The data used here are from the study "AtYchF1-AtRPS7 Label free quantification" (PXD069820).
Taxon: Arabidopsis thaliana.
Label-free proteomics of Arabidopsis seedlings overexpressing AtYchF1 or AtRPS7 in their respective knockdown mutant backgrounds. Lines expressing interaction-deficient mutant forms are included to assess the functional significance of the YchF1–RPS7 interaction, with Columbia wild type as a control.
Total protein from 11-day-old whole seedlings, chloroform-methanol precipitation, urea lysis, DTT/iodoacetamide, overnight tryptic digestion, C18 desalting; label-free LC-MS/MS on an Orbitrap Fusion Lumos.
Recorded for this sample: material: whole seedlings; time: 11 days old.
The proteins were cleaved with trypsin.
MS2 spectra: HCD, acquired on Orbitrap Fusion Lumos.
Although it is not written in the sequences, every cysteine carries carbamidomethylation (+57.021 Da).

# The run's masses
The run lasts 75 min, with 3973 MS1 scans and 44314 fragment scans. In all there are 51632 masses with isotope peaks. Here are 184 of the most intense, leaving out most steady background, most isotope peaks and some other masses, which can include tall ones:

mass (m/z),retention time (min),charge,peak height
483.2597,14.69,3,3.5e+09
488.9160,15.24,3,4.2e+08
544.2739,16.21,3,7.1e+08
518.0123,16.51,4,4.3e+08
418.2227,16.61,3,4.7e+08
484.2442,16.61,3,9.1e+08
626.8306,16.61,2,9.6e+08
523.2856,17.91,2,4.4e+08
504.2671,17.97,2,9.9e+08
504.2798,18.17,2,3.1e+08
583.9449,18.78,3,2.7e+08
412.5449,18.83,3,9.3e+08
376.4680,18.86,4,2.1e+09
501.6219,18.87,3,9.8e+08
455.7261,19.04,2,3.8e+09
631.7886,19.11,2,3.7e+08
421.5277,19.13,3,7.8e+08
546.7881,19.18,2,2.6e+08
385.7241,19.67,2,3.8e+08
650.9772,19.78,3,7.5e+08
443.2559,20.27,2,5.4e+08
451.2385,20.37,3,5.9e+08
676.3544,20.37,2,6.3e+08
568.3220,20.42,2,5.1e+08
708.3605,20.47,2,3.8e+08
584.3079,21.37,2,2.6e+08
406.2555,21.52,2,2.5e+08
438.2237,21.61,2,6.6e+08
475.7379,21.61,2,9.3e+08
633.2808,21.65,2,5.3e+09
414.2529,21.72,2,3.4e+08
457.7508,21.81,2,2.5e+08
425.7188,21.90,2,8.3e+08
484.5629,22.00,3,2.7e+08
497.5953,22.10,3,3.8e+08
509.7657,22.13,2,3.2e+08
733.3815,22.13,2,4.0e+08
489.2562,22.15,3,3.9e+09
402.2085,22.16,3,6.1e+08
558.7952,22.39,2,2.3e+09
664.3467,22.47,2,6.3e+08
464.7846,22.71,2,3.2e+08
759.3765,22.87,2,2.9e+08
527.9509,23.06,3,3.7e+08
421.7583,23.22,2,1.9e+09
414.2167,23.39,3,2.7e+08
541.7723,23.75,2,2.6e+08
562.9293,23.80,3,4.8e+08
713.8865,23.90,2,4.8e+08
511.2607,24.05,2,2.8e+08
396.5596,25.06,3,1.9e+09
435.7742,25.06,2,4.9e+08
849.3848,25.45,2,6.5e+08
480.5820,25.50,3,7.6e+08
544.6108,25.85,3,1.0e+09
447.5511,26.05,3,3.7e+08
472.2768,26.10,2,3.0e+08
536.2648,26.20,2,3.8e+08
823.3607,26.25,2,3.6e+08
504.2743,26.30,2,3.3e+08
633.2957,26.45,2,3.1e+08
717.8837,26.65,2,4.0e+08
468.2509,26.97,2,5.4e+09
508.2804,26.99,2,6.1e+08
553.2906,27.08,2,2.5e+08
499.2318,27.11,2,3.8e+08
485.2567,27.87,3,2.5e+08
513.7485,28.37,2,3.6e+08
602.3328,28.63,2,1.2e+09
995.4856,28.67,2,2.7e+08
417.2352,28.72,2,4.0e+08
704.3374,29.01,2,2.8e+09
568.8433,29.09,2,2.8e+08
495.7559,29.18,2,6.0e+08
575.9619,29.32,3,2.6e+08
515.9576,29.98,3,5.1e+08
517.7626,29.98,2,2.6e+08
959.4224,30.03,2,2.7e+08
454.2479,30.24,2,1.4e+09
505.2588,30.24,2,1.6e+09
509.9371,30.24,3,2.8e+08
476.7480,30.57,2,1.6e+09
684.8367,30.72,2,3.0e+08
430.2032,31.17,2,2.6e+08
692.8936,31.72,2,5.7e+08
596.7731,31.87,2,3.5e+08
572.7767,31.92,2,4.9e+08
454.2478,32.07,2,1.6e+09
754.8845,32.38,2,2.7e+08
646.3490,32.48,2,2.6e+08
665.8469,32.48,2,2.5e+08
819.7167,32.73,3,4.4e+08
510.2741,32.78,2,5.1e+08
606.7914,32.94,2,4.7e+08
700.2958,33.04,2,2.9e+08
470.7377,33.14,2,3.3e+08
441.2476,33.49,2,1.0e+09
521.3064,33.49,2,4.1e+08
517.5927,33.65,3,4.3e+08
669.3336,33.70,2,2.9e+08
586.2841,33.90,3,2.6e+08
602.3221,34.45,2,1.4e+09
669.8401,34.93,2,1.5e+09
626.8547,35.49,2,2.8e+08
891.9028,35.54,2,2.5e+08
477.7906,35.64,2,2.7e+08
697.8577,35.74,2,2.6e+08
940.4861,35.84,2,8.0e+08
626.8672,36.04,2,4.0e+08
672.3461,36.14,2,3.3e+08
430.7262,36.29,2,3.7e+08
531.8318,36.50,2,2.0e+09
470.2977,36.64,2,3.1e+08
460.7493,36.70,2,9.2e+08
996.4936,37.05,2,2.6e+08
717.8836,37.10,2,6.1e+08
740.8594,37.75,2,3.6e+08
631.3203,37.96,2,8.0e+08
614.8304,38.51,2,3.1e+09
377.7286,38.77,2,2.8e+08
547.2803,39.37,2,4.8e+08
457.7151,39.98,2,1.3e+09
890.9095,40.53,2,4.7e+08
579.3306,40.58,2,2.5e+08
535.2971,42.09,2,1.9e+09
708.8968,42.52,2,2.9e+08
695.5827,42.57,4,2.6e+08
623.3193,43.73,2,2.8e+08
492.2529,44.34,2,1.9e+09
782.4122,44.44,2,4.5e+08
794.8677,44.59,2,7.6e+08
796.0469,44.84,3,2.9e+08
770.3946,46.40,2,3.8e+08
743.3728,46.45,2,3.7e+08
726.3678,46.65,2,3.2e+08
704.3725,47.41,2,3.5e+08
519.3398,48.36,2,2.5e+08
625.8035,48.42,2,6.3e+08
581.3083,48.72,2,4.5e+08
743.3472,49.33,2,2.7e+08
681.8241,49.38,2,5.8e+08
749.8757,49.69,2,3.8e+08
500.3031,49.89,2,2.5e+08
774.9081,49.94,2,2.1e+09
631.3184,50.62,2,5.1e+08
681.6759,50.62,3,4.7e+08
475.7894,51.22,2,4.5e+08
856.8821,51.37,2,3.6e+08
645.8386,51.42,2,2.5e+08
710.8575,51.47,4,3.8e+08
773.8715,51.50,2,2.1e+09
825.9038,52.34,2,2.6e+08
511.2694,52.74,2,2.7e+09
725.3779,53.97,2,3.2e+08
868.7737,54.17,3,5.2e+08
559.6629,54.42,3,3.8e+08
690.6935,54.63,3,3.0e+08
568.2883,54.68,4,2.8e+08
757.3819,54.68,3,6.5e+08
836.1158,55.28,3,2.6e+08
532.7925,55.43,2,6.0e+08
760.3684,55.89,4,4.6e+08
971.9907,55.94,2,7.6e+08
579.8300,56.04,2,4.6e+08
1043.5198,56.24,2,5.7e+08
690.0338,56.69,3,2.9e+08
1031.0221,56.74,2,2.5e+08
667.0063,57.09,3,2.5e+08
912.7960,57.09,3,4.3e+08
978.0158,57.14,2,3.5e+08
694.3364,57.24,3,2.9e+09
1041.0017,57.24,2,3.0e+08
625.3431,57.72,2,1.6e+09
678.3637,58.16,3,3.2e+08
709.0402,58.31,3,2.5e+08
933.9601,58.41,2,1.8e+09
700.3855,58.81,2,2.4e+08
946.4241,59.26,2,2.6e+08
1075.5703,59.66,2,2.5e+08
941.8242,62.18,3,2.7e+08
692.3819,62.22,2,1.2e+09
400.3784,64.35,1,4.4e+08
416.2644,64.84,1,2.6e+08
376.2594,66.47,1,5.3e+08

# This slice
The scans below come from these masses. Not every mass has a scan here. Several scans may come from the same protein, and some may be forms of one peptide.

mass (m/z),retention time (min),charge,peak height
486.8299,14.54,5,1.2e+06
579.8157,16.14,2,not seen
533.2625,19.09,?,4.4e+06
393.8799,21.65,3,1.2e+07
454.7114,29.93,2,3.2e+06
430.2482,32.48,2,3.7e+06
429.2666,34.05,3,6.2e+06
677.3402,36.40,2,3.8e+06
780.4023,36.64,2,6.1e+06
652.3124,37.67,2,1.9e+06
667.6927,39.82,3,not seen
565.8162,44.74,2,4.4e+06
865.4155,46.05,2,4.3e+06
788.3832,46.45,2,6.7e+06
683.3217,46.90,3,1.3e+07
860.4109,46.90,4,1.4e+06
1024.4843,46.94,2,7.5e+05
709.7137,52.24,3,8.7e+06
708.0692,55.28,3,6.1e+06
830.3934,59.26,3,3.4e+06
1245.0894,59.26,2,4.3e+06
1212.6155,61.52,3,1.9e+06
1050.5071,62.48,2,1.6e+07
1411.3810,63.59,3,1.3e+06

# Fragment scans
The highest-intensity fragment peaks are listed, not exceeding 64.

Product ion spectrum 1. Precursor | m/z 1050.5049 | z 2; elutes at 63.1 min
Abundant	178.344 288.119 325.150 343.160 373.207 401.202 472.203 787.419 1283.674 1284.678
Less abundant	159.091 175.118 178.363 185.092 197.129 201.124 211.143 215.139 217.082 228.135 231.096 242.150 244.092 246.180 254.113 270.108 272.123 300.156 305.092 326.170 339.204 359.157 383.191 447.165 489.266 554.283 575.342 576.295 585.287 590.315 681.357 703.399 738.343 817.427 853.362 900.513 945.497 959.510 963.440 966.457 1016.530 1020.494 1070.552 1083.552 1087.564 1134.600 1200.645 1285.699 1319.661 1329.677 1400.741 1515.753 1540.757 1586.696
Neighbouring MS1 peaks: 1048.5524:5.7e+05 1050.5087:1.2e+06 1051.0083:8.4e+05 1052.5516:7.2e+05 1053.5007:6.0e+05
Call: TEGLIPLQMMHDIIDNEM
Confidence: tentative, 55%
Identified fragments:
- b2, 231.096
- b3-H2O, 270.108
- b3, 288.119
- a4, 373.207
- b4-H2O, 383.191
- b4, 401.202
- y13, 1586.696

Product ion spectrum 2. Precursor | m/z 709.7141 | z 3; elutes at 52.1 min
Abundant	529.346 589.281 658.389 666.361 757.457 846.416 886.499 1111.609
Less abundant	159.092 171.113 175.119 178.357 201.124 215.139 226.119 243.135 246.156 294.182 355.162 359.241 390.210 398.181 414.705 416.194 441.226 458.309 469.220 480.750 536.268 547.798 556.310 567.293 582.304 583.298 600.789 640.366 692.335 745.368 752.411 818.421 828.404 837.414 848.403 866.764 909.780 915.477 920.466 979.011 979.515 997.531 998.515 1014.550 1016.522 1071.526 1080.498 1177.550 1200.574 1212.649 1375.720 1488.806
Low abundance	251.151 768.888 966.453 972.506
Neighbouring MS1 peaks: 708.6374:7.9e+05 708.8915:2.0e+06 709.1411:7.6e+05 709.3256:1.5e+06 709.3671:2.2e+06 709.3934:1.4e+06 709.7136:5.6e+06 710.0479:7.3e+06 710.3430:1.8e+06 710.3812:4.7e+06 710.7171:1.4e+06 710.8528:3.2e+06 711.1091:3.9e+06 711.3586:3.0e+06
Call: VAPAYHLYTPQEVEAVIAR
Confidence: firm, 99%
Protein: Proteasome subunit alpha type-5-A (PAE1, O81149)
Identified fragments:
- b2, 171.113
- y1, 175.119
- internal-PQ, 226.119
- y2, 246.156
- internal-HL, 251.151
- internal-PQE, 355.162
- y3, 359.241
- y4, 458.309
- internal-PAYH, 469.220
- y5, 529.346
- y10-NH3(2+), 547.798
- y10(2+), 556.310
- internal-PAYHL, 582.304
- y6, 658.389
- internal-PAYHLY, 745.368
- b7, 752.411
- y7, 757.457
- y8, 886.499
- b8, 915.477
- y17(2+), 979.011
- y17(2+) M+1, 979.515
- y9-NH3, 997.531
- b9-H2O, 998.515
- y9, 1014.550
- b9, 1016.522
- y10, 1111.609
- y11, 1212.649
- y12, 1375.720
- y13, 1488.806
Another precursor seems to contribute: LEPNEFDEWIK (2+), giving b2 243.135, y6 837.414, y7 966.453, y8 1080.498, y9 1177.550

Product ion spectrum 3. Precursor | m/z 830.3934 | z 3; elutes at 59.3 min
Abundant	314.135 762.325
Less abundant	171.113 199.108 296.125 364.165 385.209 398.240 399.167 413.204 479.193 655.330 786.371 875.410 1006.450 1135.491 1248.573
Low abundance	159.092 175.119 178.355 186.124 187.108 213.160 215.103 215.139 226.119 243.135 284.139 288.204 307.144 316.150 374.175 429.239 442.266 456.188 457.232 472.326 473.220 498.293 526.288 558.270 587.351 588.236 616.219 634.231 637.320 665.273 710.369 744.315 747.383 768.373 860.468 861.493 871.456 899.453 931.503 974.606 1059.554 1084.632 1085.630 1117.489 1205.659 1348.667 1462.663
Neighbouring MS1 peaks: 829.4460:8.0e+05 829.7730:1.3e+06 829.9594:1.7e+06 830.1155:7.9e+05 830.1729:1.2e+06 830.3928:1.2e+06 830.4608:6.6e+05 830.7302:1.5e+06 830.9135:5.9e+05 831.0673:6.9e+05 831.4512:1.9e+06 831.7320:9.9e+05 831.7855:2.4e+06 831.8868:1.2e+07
Call: FSYGEPMTVESTTQALCDLALR
Confidence: good, 90%
Protein: Proteasome subunit alpha type-5-A (PAE1, O81149) (or a close relative)
Identified fragments:
- y1, 175.119
- y2, 288.204
- y4, 472.326
- y5, 587.351
- y6, 747.383
- y7, 860.468
- y8, 931.503
- y9, 1059.554

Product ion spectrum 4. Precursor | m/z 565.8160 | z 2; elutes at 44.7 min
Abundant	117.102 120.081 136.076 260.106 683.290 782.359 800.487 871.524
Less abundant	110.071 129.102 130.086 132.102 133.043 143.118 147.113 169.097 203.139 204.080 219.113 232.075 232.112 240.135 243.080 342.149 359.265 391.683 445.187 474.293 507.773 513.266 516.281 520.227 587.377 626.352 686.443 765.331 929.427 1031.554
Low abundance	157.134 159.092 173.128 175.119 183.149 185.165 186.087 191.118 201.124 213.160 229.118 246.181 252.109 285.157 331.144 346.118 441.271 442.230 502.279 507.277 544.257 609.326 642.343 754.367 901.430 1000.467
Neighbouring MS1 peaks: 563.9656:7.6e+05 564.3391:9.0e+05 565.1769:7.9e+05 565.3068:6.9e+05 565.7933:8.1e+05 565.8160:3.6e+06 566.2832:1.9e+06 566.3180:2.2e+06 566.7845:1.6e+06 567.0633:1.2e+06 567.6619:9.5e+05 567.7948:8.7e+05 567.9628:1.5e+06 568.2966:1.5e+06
Call: VCANVLDLVK
Confidence: firm, 99%
Protein: ExtA (Q8LEB0)
Identified fragments:
- y1-H2O, 129.102
- y1-NH3, 130.086
- immonium C(cam), 133.043
- y1, 147.113
- internal-VL-CO, 185.165
- internal-AN, 186.087
- internal-LD-CO, 201.124
- internal-CA-CO, 204.080
- internal-VL, 213.160
- internal-LD, 229.118
- internal-CA, 232.075
- a2, 232.112
- y2, 246.181
- b2, 260.106
- internal-ANV, 285.157
- b3, 331.144
- internal-CAN, 346.118
- y3, 359.265
- internal-VLDL, 441.271
- internal-NVLD, 442.230
- b4, 445.187
- y4, 474.293
- y9-H2O(2+), 507.277
- y9-NH3(2+), 507.773
- y9(2+), 516.281
- b5, 544.257
- y5, 587.377
- y6, 686.443
- y7, 800.487
- y8, 871.524
- y9, 1031.554

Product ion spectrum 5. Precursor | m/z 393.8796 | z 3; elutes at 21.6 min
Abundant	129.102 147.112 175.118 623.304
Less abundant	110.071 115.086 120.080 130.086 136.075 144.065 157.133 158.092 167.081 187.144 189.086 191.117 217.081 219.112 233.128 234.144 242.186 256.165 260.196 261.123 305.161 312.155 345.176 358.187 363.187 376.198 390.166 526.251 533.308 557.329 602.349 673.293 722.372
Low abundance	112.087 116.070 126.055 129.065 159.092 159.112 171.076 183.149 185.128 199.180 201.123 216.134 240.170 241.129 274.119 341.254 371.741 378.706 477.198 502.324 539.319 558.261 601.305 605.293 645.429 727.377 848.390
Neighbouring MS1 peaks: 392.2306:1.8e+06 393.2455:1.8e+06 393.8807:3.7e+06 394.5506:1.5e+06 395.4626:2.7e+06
Call: DTLKVPYESK
Confidence: fair, 80%
Other contenders: DTIKVPYESK (speculative, 15%)
Protein: Protein DUF642 L-GALACTONO-1,4-LACTONE-RESPONSIVE GENE 2 (DGR2, Q94F20) (or a close relative)
Identified fragments, assuming the first:
- y1-H2O, 129.102
- y1-NH3, 130.086
- immonium Y, 136.075
- y1, 147.112
- a2, 189.086
- y2-H2O, 216.134
- b2, 217.081
- y2, 234.144
- y5(2+), 312.155
- internal-LKV, 341.254
- y3-H2O, 345.176
- y3, 363.187
- internal-PYE, 390.166
- internal-PYES, 477.198
- y4, 526.251
- b5-H2O, 539.319
- b5, 557.329
- y5-H2O, 605.293
- y5, 623.304
- y6, 722.372

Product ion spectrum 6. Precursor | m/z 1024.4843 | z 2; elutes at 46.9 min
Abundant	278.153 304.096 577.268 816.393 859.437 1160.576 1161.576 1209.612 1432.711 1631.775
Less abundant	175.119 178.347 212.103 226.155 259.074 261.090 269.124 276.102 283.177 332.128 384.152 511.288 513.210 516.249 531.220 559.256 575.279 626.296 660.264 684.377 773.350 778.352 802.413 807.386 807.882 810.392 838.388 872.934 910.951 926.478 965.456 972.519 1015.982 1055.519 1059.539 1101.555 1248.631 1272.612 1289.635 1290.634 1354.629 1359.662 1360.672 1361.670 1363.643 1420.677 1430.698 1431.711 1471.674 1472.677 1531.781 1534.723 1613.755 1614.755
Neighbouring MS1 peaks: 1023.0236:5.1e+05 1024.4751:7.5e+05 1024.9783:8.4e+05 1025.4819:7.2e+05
Call: DGMLPNGDFELGPKPSDMK
Confidence: good, 90%
Protein: Protein DUF642 L-GALACTONO-1,4-LACTONE-RESPONSIVE GENE 2 (DGR2, Q94F20) (or a close relative)
Identified fragments:
- internal-PN, 212.103
- internal-PK, 226.155
- internal-PNG, 269.124
- a3, 276.102
- y2, 278.153
- internal-GPK, 283.177
- b3, 304.096
- internal-PNGD, 384.152
- internal-PNGDF, 531.220
- y5-H2O, 559.256
- y5, 577.268
- internal-PNGDFE, 660.264
- y7, 802.413
- y15-H2O(2+), 807.386
- y15-NH3(2+), 807.882
- y15(2+), 816.393
- y8, 859.437
- y16(2+), 872.934
- y9, 972.519
- y10, 1101.555
- y11, 1248.631
- y13, 1420.677
- y14, 1534.723
- y15-H2O, 1613.755
- y15-NH3, 1614.755
- y15, 1631.775

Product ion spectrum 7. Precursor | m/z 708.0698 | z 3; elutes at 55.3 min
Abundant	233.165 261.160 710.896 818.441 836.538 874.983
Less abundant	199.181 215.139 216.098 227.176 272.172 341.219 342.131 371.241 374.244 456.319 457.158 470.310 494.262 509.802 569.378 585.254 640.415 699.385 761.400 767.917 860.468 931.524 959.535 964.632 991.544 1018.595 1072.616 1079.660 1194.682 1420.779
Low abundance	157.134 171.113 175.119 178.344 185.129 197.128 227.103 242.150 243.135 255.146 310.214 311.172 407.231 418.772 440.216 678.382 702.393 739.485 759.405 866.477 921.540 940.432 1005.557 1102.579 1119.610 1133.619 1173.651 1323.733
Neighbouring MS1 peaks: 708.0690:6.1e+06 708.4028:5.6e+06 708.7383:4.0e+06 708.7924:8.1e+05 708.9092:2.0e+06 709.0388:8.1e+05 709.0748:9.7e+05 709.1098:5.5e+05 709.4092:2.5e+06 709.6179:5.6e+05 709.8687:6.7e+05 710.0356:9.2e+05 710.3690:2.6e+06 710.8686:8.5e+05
Call: LFLLTNPEDDKPVAVVVPR
Confidence: firm, 99%
Protein: Probable zinc metalloprotease EGY2, chloroplastic (EGY2, Q9FFK3)
Identified fragments:
- internal-VA, 171.113
- y1, 175.119
- internal-PV, 197.128
- internal-LL-CO, 199.181
- internal-LT, 215.139
- internal-TN, 216.098
- internal-PE, 227.103
- internal-LL, 227.176
- a2, 233.165
- y2-NH3, 255.146
- b2, 261.160
- y2, 272.172
- internal-PED, 342.131
- y3, 371.241
- b3, 374.244
- y8(2+), 418.772
- internal-PEDD, 457.158
- y4, 470.310
- y5, 569.378
- internal-PEDDK, 585.254
- y6, 640.415
- p-NH3(3+), 702.393
- y13(2+), 710.896
- y7, 739.485
- y14-NH3(2+), 759.405
- y14(2+), 767.917
- y15(2+), 818.441
- y8, 836.538
- y16-NH3(2+), 866.477
- y16(2+), 874.983
- y17(2+), 931.524
- y9, 964.632
- y10, 1079.660
- y11, 1194.682
- y12, 1323.733
- y13, 1420.779

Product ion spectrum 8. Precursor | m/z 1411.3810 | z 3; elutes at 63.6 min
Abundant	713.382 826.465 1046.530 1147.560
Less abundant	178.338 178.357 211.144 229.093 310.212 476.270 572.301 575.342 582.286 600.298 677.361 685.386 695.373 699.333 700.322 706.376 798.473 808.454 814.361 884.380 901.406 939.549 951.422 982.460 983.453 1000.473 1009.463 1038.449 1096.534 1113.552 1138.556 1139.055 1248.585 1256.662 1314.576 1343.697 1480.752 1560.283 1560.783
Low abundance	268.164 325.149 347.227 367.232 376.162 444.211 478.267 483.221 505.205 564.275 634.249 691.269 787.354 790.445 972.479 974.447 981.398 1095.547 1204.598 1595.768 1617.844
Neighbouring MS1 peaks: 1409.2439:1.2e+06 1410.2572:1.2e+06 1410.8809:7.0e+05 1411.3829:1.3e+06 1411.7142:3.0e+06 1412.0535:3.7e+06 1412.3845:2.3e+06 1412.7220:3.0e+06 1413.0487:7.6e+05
Call: NGGFEEGPLVLPGSTTGVLIPPFIEDDHSPLPGWMVESLK
Confidence: good, 90%
Protein: Protein DUF642 L-GALACTONO-1,4-LACTONE-RESPONSIVE GENE 2 (DGR2, Q94F20)
Identified fragments:
- internal-PL, 211.144
- b3, 229.093
- internal-GPL, 268.164
- internal-PLV, 310.212
- y3, 347.227
- internal-GPLV, 367.232
- b4, 376.162
- internal-PGSTT, 444.211
- y4, 476.270
- b5, 505.205
- y5, 575.342
- b6, 634.249
- b7, 691.269
- internal-PPFIED, 699.333
- y6, 706.376
- b9-NH3, 884.380
- b9, 901.406
- a10, 972.479
- b10-H2O, 982.460
- b10-NH3, 983.453
- b10, 1000.473
- y9, 1046.530
- b11-H2O, 1095.547
- b11-NH3, 1096.534
- b11, 1113.552
- y20-H2O(2+), 1138.556
- y20-NH3(2+), 1139.055
- y20(2+), 1147.560
- y11, 1256.662
- y12, 1343.697
- y13, 1480.752
- y29(2+), 1560.283
- y29(2+) M+1, 1560.783
- y14, 1595.768

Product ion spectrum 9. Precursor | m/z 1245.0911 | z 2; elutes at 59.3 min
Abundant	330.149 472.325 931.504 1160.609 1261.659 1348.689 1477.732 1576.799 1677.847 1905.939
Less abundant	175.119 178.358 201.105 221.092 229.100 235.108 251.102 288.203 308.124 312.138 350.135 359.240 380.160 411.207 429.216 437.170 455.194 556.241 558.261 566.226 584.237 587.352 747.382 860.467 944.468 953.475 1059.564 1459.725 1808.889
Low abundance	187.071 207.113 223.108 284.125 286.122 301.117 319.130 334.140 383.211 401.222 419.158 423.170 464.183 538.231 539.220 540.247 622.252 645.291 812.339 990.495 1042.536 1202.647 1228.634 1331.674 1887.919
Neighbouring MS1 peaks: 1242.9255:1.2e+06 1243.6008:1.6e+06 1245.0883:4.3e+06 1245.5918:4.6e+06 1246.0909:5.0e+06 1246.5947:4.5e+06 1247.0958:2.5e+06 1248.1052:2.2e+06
The same neutral mass as scan 3, in a different charge state and at about the same time. The peaks in common include that scan's y1, y2, y4, y5, y6, y7, y8 and y9.
Call: FSYGEPMTVESTTQALCDLALR
Confidence: firm, 99%
Protein: Proteasome subunit alpha type-5-A (PAE1, O81149) (or a close relative)
Identified fragments:
- y1, 175.119
- internal-GE, 187.071
- internal-PM-CO, 201.105
- a2, 207.113
- internal-YG, 221.092
- internal-SY-CO, 223.108
- internal-PM, 229.100
- b2, 235.108
- internal-SY, 251.102
- internal-GEP, 284.125
- y2, 288.203
- internal-SYG, 308.124
- internal-PMT-H2O, 312.138
- internal-PMT, 330.149
- internal-YGE, 350.135
- y3, 359.240
- b3-H2O, 380.160
- internal-PMTV, 429.216
- internal-SYGE, 437.170
- b4, 455.194
- y4, 472.325
- a5, 556.241
- internal-PMTVE, 558.261
- b5-H2O, 566.226
- b5, 584.237
- y5, 587.352
- internal-PMTVES, 645.291
- y6, 747.382
- y7, 860.467
- y8, 931.504
- y17-H2O(2+), 944.468
- y17(2+), 953.475
- y9-NH3, 1042.536
- y9, 1059.564
- y10, 1160.609
- y11, 1261.659
- y12-NH3, 1331.674
- y12, 1348.689
- y13-H2O, 1459.725
- y13, 1477.732
- y14, 1576.799
- y15, 1677.847
- y16, 1808.889
- y17-H2O, 1887.919
- y17, 1905.939

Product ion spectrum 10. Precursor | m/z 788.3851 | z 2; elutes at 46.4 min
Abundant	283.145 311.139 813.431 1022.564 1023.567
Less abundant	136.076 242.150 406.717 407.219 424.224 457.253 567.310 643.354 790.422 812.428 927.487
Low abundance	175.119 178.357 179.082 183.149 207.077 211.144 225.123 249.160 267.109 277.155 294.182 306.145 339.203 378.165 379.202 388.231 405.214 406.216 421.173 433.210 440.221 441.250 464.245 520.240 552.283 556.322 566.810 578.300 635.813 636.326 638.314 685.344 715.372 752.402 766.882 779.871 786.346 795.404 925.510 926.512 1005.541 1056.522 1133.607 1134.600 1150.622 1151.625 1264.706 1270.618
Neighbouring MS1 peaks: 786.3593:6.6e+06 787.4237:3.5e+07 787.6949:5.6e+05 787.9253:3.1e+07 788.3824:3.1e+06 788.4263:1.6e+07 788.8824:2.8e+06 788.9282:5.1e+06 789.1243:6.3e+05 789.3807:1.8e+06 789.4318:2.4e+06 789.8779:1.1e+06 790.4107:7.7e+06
Call: (carb)-YVDVEHFSVPQGR
Confidence: good, 85%
Protein: Protein DUF642 L-GALACTONO-1,4-LACTONE-RESPONSIVE GENE 2 (DGR2, Q94F20) (or a close relative)
Identified fragments:
- immonium Y, 136.076
- y1, 175.119
- a1, 179.082
- b1, 207.077
- b2, 306.145
- b3, 421.173
- y4-NH3, 440.221
- y4, 457.253
- y8(2+), 464.245
- b4, 520.240
- y5, 556.322
- y10(2+), 578.300
- y11(2+), 635.813
- y6, 643.354
- y12(2+), 685.344
- p-NH3(2+), 779.871
- b6, 786.346
- y7, 790.422
- y8, 927.487
- y9, 1056.522
- y11, 1270.618

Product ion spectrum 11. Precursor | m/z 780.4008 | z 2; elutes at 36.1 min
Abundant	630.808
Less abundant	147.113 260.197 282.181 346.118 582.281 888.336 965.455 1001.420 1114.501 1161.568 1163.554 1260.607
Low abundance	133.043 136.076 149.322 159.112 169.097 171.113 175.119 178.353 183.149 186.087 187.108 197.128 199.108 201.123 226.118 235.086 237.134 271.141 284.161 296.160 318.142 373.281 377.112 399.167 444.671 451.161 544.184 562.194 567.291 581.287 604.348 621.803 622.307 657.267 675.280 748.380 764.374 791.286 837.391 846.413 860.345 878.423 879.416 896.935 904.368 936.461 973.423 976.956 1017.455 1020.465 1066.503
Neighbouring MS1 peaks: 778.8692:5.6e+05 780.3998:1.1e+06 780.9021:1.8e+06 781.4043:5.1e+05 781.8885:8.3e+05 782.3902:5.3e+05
Call: VSLPPTSNCCALIK
Confidence: firm, 99%
Protein: ExtA (Q8LEB0)
Identified fragments:
- immonium C(cam), 133.043
- y1, 147.113
- a2, 159.112
- b2-H2O, 169.097
- internal-PT-CO, 171.113
- b2, 187.108
- internal-PT, 199.108
- internal-SL, 201.123
- y2, 260.197
- b3-H2O, 282.181
- internal-PPT, 296.160
- y3, 373.281
- y10(2+), 582.281
- y5, 604.348
- y11-H2O(2+), 621.803
- y11-H2O(2+) M+1, 622.307
- y11(2+), 630.808
- internal-PPTSNC, 657.267
- y6, 764.374
- y7, 878.423
- y8, 965.455
- y9, 1066.503
- y10, 1163.554
- y11, 1260.607

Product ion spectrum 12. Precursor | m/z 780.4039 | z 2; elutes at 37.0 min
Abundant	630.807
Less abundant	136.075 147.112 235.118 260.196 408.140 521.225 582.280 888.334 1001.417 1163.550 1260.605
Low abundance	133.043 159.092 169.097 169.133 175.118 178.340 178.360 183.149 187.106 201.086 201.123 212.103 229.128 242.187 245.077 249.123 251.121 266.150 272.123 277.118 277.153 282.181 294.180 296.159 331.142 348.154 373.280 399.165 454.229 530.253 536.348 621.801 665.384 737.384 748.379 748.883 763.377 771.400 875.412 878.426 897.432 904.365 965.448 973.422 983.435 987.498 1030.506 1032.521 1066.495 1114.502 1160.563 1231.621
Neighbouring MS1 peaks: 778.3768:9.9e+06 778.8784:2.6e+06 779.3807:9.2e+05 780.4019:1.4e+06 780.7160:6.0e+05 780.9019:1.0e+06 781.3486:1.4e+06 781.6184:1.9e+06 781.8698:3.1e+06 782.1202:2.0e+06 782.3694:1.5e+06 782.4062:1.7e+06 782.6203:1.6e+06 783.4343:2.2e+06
The same precursor as scan 11. The peaks in common include that scan's y3, y7, y8, y9, y10, y10(2+), y11 and y11(2+).
Call: VSLPPTSNCCALIK
Confidence: firm, 99%
Protein: ExtA (Q8LEB0)
Identified fragments:
- immonium C(cam), 133.043
- y1, 147.112
- b2-H2O, 169.097
- b2, 187.106
- internal-SL, 201.123
- y2-H2O, 242.187
- y2, 260.196
- b3-H2O, 282.181
- internal-PPT, 296.159
- y3, 373.280
- y10(2+), 582.280
- y11-H2O(2+), 621.801
- y11(2+), 630.807
- p-H2O(2+), 771.400
- y7, 878.426
- y8, 965.448
- y9, 1066.495
- y10, 1163.550
- y11, 1260.605

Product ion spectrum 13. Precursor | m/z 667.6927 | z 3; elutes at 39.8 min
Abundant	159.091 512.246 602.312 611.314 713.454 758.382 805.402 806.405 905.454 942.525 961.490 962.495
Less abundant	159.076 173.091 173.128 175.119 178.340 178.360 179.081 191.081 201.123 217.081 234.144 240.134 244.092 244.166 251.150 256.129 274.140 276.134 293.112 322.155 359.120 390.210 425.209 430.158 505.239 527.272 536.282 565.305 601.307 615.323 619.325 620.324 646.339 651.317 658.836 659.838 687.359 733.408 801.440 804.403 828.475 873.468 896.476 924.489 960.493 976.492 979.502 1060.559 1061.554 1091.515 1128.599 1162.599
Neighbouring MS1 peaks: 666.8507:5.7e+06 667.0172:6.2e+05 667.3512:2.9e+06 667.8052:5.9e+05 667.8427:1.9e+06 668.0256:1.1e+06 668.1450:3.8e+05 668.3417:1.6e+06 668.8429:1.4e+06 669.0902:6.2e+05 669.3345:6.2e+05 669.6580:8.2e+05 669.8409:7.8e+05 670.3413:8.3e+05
Call: unknown
A peptide near this m/z would explain some peaks: TATVGVWIDAGSR (2+), giving b2 173.091, y1 175.119, b3 274.140, y4 390.210, y5 505.239, y7 804.403, y9 960.493

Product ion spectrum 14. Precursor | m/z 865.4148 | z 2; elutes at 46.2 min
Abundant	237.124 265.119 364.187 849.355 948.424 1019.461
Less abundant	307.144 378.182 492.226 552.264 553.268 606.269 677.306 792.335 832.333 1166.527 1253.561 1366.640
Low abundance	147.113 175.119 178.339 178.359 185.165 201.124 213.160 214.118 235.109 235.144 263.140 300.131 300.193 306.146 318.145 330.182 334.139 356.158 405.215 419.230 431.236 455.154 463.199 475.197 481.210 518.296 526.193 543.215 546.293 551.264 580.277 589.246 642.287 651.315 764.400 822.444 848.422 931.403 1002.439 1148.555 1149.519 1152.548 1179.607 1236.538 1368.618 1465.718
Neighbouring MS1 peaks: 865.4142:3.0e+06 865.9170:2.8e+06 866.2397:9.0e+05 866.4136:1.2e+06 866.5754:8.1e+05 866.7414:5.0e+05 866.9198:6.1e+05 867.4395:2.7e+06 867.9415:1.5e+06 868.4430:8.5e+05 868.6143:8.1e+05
Call: TYVLSFAVGDANNACK
Confidence: firm, 99%
Protein: Protein DUF642 L-GALACTONO-1,4-LACTONE-RESPONSIVE GENE 2 (DGR2, Q94F20)
Identified fragments:
- y1, 147.113
- internal-VL-CO, 185.165
- internal-LS, 201.124
- internal-VL, 213.160
- internal-SF, 235.109
- internal-YV-CO, 235.144
- a2, 237.124
- internal-YV, 263.140
- b2, 265.119
- internal-ANN, 300.131
- internal-VLS, 300.193
- internal-SFA, 306.146
- y2, 307.144
- b3, 364.187
- y3, 378.182
- internal-SFAV, 405.215
- internal-LSFA, 419.230
- y4-NH3, 475.197
- y4, 492.226
- b5-H2O, 546.293
- y5-NH3, 589.246
- y5, 606.269
- y6, 677.306
- b7-H2O, 764.400
- y7, 792.335
- y8-NH3, 832.333
- y8, 849.355
- y9-NH3, 931.403
- y9, 948.424
- y10-NH3, 1002.439
- y10, 1019.461
- y11, 1166.527
- y12-NH3, 1236.538
- y12, 1253.561
- y13, 1366.640
- y14, 1465.718

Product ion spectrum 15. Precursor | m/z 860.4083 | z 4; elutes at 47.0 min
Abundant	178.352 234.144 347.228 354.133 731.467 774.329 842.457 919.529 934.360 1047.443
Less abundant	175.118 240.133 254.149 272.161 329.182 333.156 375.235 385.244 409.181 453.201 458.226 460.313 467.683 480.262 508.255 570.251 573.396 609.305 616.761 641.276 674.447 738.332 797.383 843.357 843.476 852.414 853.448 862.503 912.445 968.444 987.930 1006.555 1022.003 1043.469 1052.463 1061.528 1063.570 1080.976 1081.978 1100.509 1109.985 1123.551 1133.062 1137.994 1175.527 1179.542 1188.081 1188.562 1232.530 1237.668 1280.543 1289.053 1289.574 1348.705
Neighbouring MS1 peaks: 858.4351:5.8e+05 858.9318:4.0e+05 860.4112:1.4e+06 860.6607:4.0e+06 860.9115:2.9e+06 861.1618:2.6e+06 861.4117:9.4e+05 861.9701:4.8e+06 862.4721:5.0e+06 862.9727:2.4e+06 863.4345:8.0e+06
Call: KEAENSDCLQGFQVCHSLGGGTGSGMGTLLISK
Confidence: firm, 99%
Protein: Tubulin beta-4 chain (TUBB4, P24636)
Identified fragments:
- y2, 234.144
- b2-H2O, 240.133
- internal-GTL-H2O, 254.149
- internal-GTL, 272.161
- b3, 329.182
- internal-QGF, 333.156
- y3, 347.228
- internal-GTLL, 385.244
- b4, 458.226
- y4, 460.313
- b8(2+), 467.683
- y5, 573.396
- b11(2+), 616.761
- y6, 674.447
- y7, 731.467
- b7, 774.329
- y8, 862.503
- y9, 919.529
- b8, 934.360
- y10, 1006.555
- y21-NH3(2+), 1022.003
- b18-H2O(2+), 1043.469
- b9, 1047.443
- b18(2+), 1052.463
- y11, 1063.570
- b19(2+), 1080.976
- y23-H2O(2+), 1123.551
- b21(2+), 1137.994
- y24-NH3(2+), 1188.081
- b11, 1232.530
- b25-NH3(2+), 1280.543
- b25(2+), 1289.053

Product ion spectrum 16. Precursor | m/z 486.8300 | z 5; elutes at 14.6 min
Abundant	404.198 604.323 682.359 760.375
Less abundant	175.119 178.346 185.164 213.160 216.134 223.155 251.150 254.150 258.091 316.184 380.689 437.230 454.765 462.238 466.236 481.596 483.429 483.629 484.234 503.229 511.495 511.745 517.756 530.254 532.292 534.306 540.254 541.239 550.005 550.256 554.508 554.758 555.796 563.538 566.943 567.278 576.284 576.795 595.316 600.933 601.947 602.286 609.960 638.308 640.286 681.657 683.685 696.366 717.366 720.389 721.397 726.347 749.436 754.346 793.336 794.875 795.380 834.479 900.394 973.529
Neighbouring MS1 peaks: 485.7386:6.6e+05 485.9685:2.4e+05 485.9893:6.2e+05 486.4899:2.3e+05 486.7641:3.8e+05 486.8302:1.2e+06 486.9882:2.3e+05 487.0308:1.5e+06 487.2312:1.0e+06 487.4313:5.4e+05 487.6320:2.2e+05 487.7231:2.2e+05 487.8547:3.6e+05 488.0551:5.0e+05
Call: SKGDSQEHICHVEYEVKPCK
Confidence: good, 90%
Protein: MtN19-like protein (Q9FLS7)
Identified fragments:
- b2, 216.134
- y5(2+), 316.184
- y3, 404.198
- y7(2+), 462.238
- p-NH3(5+), 483.429
- p-NH3(5+) M+1, 483.629
- b13(3+), 503.229
- y8-H2O(2+), 517.756
- y4, 532.292
- y13(3+), 566.943
- y9-H2O(2+), 567.278
- y9(2+), 576.284
- y14(3+), 609.960
- b11(2+), 640.286
- y16(3+), 681.657
- b13(2+), 754.346
- b15(2+), 900.394

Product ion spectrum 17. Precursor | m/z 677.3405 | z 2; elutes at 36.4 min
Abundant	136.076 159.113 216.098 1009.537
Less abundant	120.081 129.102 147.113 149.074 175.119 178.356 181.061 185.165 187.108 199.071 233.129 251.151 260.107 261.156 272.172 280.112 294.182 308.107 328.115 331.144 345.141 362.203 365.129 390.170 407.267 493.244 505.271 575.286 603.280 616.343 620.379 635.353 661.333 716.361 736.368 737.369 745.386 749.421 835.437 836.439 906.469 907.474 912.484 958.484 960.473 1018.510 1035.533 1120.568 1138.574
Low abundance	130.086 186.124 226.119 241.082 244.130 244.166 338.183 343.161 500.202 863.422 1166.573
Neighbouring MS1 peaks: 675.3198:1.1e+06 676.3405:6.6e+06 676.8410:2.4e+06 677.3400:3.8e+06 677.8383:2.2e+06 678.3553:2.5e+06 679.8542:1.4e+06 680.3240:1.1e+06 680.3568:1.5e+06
Call: SQEPYEGGVLFK
Confidence: firm, 99%
Protein: Probable zinc metalloprotease EGY2, chloroplastic (EGY2, Q9FFK3)
Identified fragments:
- immonium F, 120.081
- y1-H2O, 129.102
- y1-NH3, 130.086
- immonium Y, 136.076
- y1, 147.113
- b2-NH3, 199.071
- b2, 216.098
- y2, 294.182
- b3-NH3, 328.115
- internal-EGGV, 343.161
- b3, 345.141
- internal-EPY, 390.170
- y3, 407.267
- y9(2+), 505.271
- internal-PYEGGV, 603.280
- y6, 620.379
- y7, 749.421
- y8, 912.484
- y9, 1009.537
- y10-H2O, 1120.568
- y10, 1138.574

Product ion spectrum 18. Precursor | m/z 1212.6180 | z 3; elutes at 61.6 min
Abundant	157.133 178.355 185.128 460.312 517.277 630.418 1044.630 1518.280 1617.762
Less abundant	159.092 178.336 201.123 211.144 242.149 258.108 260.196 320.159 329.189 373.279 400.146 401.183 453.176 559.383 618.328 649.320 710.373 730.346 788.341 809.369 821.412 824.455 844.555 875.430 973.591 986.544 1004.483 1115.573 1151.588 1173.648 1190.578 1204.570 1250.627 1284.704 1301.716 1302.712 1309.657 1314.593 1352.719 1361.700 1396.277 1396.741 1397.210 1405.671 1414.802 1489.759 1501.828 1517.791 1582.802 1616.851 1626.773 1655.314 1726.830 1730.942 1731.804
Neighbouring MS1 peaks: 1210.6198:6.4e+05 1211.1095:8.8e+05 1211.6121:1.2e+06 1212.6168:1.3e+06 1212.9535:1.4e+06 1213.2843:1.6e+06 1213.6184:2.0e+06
Call: AIGSGSEGADSSLQEQFNKDLSLQEAETIAVSILK
Confidence: firm, 99%
Protein: Proteasome subunit alpha type-5-A (PAE1, O81149)
Identified fragments:
- a2, 157.133
- b2, 185.128
- b3, 242.149
- internal-EGA, 258.108
- y2, 260.196
- y3, 373.279
- y4, 460.312
- y5, 559.383
- y6, 630.418
- b9, 730.346
- y8, 844.555
- y9, 973.591
- y18(2+), 986.544
- y10, 1044.630
- y12-NH3, 1284.704
- y12, 1301.716
- y12 M+1, 1302.712
- y24(2+), 1352.719
- y13, 1414.802
- y14, 1501.828
- y28(2+), 1517.791
- y28(2+) M+1, 1518.280
Another precursor seems to contribute: WVDFFNPDSQSVEWATPWSK (2+), giving b3 401.183, y4 517.277, y5 618.328, y8 1004.483, y10 1190.578, y12 1405.671, y15 1731.804

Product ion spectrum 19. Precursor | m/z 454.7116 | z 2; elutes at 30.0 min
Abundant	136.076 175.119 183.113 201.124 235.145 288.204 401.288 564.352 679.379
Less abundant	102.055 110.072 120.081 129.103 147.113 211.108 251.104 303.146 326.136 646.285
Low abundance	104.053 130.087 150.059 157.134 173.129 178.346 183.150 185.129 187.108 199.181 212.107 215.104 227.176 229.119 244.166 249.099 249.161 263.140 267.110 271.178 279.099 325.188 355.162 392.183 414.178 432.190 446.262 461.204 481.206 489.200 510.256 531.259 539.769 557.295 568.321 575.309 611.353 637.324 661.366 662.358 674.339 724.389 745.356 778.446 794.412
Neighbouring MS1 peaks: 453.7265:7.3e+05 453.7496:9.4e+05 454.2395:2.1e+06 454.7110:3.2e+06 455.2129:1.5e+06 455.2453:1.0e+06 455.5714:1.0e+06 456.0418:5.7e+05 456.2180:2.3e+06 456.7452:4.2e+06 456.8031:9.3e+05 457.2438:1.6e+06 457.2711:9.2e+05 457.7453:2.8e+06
Call: YVDVEHF
Confidence: fair, 80%
Protein: Protein DUF642 L-GALACTONO-1,4-LACTONE-RESPONSIVE GENE 2 (DGR2, Q94F20) (or a close relative), if the peptide is right
Identified fragments:
- immonium E, 102.055
- immonium H, 110.072
- immonium F, 120.081
- immonium Y, 136.076
- a2, 235.145
- b2, 263.140
- y2, 303.146
- y3-H2O, 414.178
- y3, 432.190
- internal-DVEH, 481.206
- y4, 531.259
- y5, 646.285
- y6, 745.356

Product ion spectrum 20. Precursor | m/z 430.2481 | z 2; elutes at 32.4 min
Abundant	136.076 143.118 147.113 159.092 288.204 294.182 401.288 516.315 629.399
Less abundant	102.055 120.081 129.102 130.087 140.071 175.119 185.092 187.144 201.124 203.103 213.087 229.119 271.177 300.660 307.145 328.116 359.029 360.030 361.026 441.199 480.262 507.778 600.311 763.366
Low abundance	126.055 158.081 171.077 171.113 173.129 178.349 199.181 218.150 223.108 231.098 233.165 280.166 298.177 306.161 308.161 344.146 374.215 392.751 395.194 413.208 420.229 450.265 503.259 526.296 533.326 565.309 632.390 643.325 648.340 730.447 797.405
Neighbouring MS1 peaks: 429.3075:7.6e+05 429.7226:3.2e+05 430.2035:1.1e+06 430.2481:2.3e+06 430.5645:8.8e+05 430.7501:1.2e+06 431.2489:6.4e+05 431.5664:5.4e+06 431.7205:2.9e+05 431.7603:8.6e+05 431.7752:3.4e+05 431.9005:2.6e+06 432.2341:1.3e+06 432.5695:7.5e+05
Call: ETIDILR
Confidence: good, 95%
Protein: Probable zinc metalloprotease EGY2, chloroplastic (EGY2, Q9FFK3)
Identified fragments:
- a1, 102.055
- y1, 175.119
- a2, 203.103
- b2-H2O, 213.087
- b2, 231.098
- y2-NH3, 271.177
- y2, 288.204
- y3, 401.288
- b4-H2O, 441.199
- y4, 516.315
- y5, 629.399
- y6, 730.447

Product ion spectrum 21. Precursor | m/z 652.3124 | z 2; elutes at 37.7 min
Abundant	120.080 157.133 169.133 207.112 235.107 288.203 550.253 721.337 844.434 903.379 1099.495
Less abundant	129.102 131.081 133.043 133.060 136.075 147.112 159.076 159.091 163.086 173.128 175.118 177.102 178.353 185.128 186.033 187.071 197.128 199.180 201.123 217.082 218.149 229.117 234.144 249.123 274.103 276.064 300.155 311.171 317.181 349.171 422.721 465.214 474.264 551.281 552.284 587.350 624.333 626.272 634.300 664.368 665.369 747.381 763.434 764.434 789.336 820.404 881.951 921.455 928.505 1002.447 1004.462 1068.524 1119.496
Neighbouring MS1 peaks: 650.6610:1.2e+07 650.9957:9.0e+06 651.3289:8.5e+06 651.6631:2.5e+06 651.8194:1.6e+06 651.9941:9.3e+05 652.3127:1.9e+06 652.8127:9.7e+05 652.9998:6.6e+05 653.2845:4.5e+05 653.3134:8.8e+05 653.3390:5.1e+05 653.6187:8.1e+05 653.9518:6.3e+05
Call: ALDCPCIADLR
Confidence: firm, 99%
Protein: Mitochondrial intermembrane space import and assembly protein 40 homolog (MIA40, Q8GYJ4)
Identified fragments:
- immonium C(cam), 133.043
- a2, 157.133
- y1, 175.118
- b2, 185.128
- y2, 288.203
- b3, 300.155
- y7(2+), 422.721
- y4, 474.264
- y5, 587.350
- y6, 747.381
- y7, 844.434
- y8, 1004.462
- y9, 1119.496
Another precursor seems to contribute: SFFTVSGEVDSK (2+), giving y1 147.112, y2 234.144, b2 235.107, y3 349.171, y6 634.300, y7 721.337, y8 820.404, y9 921.455, y10 1068.524

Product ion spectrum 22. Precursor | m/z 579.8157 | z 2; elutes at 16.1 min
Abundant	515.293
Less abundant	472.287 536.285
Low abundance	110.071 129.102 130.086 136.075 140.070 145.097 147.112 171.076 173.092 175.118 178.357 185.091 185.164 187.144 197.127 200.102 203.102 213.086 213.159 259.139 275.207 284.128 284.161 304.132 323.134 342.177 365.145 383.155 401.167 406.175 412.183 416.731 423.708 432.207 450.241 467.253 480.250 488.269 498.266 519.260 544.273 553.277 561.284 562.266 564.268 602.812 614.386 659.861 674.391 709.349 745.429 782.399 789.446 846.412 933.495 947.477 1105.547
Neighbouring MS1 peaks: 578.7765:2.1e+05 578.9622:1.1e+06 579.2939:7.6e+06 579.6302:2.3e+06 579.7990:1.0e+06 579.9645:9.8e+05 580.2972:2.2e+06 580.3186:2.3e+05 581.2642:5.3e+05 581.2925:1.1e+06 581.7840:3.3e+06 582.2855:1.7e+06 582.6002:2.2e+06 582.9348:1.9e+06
Call: LGNEASIK(carb)QR
Confidence: tentative, 40%
Protein: Protein DUF642 L-GALACTONO-1,4-LACTONE-RESPONSIVE GENE 2 (DGR2, Q94F20) (or a close relative), if the peptide is right
Identified fragments:
- y1, 175.118
- y5, 674.391
- y6, 745.429

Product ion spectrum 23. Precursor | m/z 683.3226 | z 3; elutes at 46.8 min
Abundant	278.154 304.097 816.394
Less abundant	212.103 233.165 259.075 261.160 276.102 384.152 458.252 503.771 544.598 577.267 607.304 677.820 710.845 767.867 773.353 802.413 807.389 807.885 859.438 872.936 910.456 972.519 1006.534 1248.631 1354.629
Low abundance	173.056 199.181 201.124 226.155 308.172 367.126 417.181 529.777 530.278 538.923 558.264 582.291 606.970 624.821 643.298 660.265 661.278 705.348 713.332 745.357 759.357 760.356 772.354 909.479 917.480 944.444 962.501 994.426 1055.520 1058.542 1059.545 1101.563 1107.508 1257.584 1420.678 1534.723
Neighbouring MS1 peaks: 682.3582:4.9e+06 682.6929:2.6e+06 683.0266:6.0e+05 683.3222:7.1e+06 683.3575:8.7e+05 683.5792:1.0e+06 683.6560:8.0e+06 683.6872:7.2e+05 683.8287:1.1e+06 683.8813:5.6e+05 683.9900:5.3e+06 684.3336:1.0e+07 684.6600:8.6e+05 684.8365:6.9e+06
Same neutral mass as scan 6, in a different charge state and at about the same time. Shared peaks include that scan's y8, y9, y10, y11, y13, y14, y15(2+) and y16(2+).
Call: DGMLPNGDFELGPKPSDMK
Confidence: firm, 99%
Protein: Protein DUF642 L-GALACTONO-1,4-LACTONE-RESPONSIVE GENE 2 (DGR2, Q94F20) (or a close relative)
Identified fragments:
- b2, 173.056
- internal-PN, 212.103
- internal-PK, 226.155
- a3, 276.102
- y2, 278.154
- b3, 304.097
- internal-PNGD, 384.152
- b4, 417.181
- y5, 577.267
- y16(3+), 582.291
- y11(2+), 624.821
- internal-PNGDFE, 660.265
- y13(2+), 710.845
- y14-NH3(2+), 759.357
- y14(2+), 767.867
- y7, 802.413
- y15-H2O(2+), 807.389
- y15-NH3(2+), 807.885
- y15(2+), 816.394
- y8, 859.438
- y16(2+), 872.936
- y9, 972.519
- y10, 1101.563
- y11, 1248.631
- y13, 1420.678
- y14, 1534.723

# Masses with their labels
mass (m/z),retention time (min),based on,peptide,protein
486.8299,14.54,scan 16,SKGDSQEHICHVEYEVKPCK,MtN19-like protein (Q9FLS7)
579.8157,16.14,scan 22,LGNEASIK(carb)QR (only a guess),"DGR2 (or a close relative), if the peptide is right"
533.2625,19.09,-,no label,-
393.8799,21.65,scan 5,DTLKVPYESK (I or L uncertain),DGR2 (or a close relative)
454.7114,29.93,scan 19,YVDVEHF (uncertain),"DGR2 (or a close relative), if the peptide is right"
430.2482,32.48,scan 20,ETIDILR,EGY2
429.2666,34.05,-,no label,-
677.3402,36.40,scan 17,SQEPYEGGVLFK,EGY2
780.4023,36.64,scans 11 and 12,VSLPPTSNCCALIK,ExtA (Q8LEB0)
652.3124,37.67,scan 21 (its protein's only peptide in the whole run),ALDCPCIADLR,MIA40 (rests on one peptide)
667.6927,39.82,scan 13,no label,-
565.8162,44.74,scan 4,VCANVLDLVK,ExtA (Q8LEB0)
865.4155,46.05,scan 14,TYVLSFAVGDANNACK,DGR2
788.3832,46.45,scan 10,(carb)-YVDVEHFSVPQGR,DGR2 (or a close relative)
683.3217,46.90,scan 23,DGMLPNGDFELGPKPSDMK,DGR2 (or a close relative)
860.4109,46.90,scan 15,KEAENSDCLQGFQVCHSLGGGTGSGMGTLLISK,TUBB4
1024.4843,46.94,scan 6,DGMLPNGDFELGPKPSDMK,DGR2 (or a close relative)
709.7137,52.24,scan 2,VAPAYHLYTPQEVEAVIAR,PAE1
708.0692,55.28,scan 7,LFLLTNPEDDKPVAVVVPR,EGY2
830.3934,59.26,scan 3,FSYGEPMTVESTTQALCDLALR,PAE1 (or a close relative)
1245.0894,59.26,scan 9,FSYGEPMTVESTTQALCDLALR,PAE1 (or a close relative)
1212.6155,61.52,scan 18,AIGSGSEGADSSLQEQFNKDLSLQEAETIAVSILK,PAE1
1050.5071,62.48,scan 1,TEGLIPLQMMHDIIDNEM (uncertain),-
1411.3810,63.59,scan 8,NGGFEEGPLVLPGSTTGVLIPPFIEDDHSPLPGWMVESLK,DGR2

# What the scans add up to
- Scans 2, 3, 9 and 18: 3 peptides of Proteasome subunit alpha type-5-A (PAE1, O81149). These scans cover residues 101-122, 167-201 and 218-236 of its 237 residues. 1 of the peptides could also come from a close relative.
- Scans 4, 11 and 12: 2 peptides of ExtA (Q8LEB0). These scans cover residues 56-79 of its 127 residues.
- Scans 5, 6, 8, 10, 14 and 23: 5 peptides of Protein DUF642 L-GALACTONO-1,4-LACTONE-RESPONSIVE GENE 2 (DGR2, Q94F20). These scans cover residues 28-46, 200-239, 243-255, 279-294 and 306-315 of its 369 residues. 3 of the peptides could also come from a close relative. Scans 19 and 22 may belong here too.
- Scans 7, 17 and 20: 3 peptides of Probable zinc metalloprotease EGY2, chloroplastic (EGY2, Q9FFK3). These scans cover residues 182-188, 201-212 and 240-258 of its 556 residues.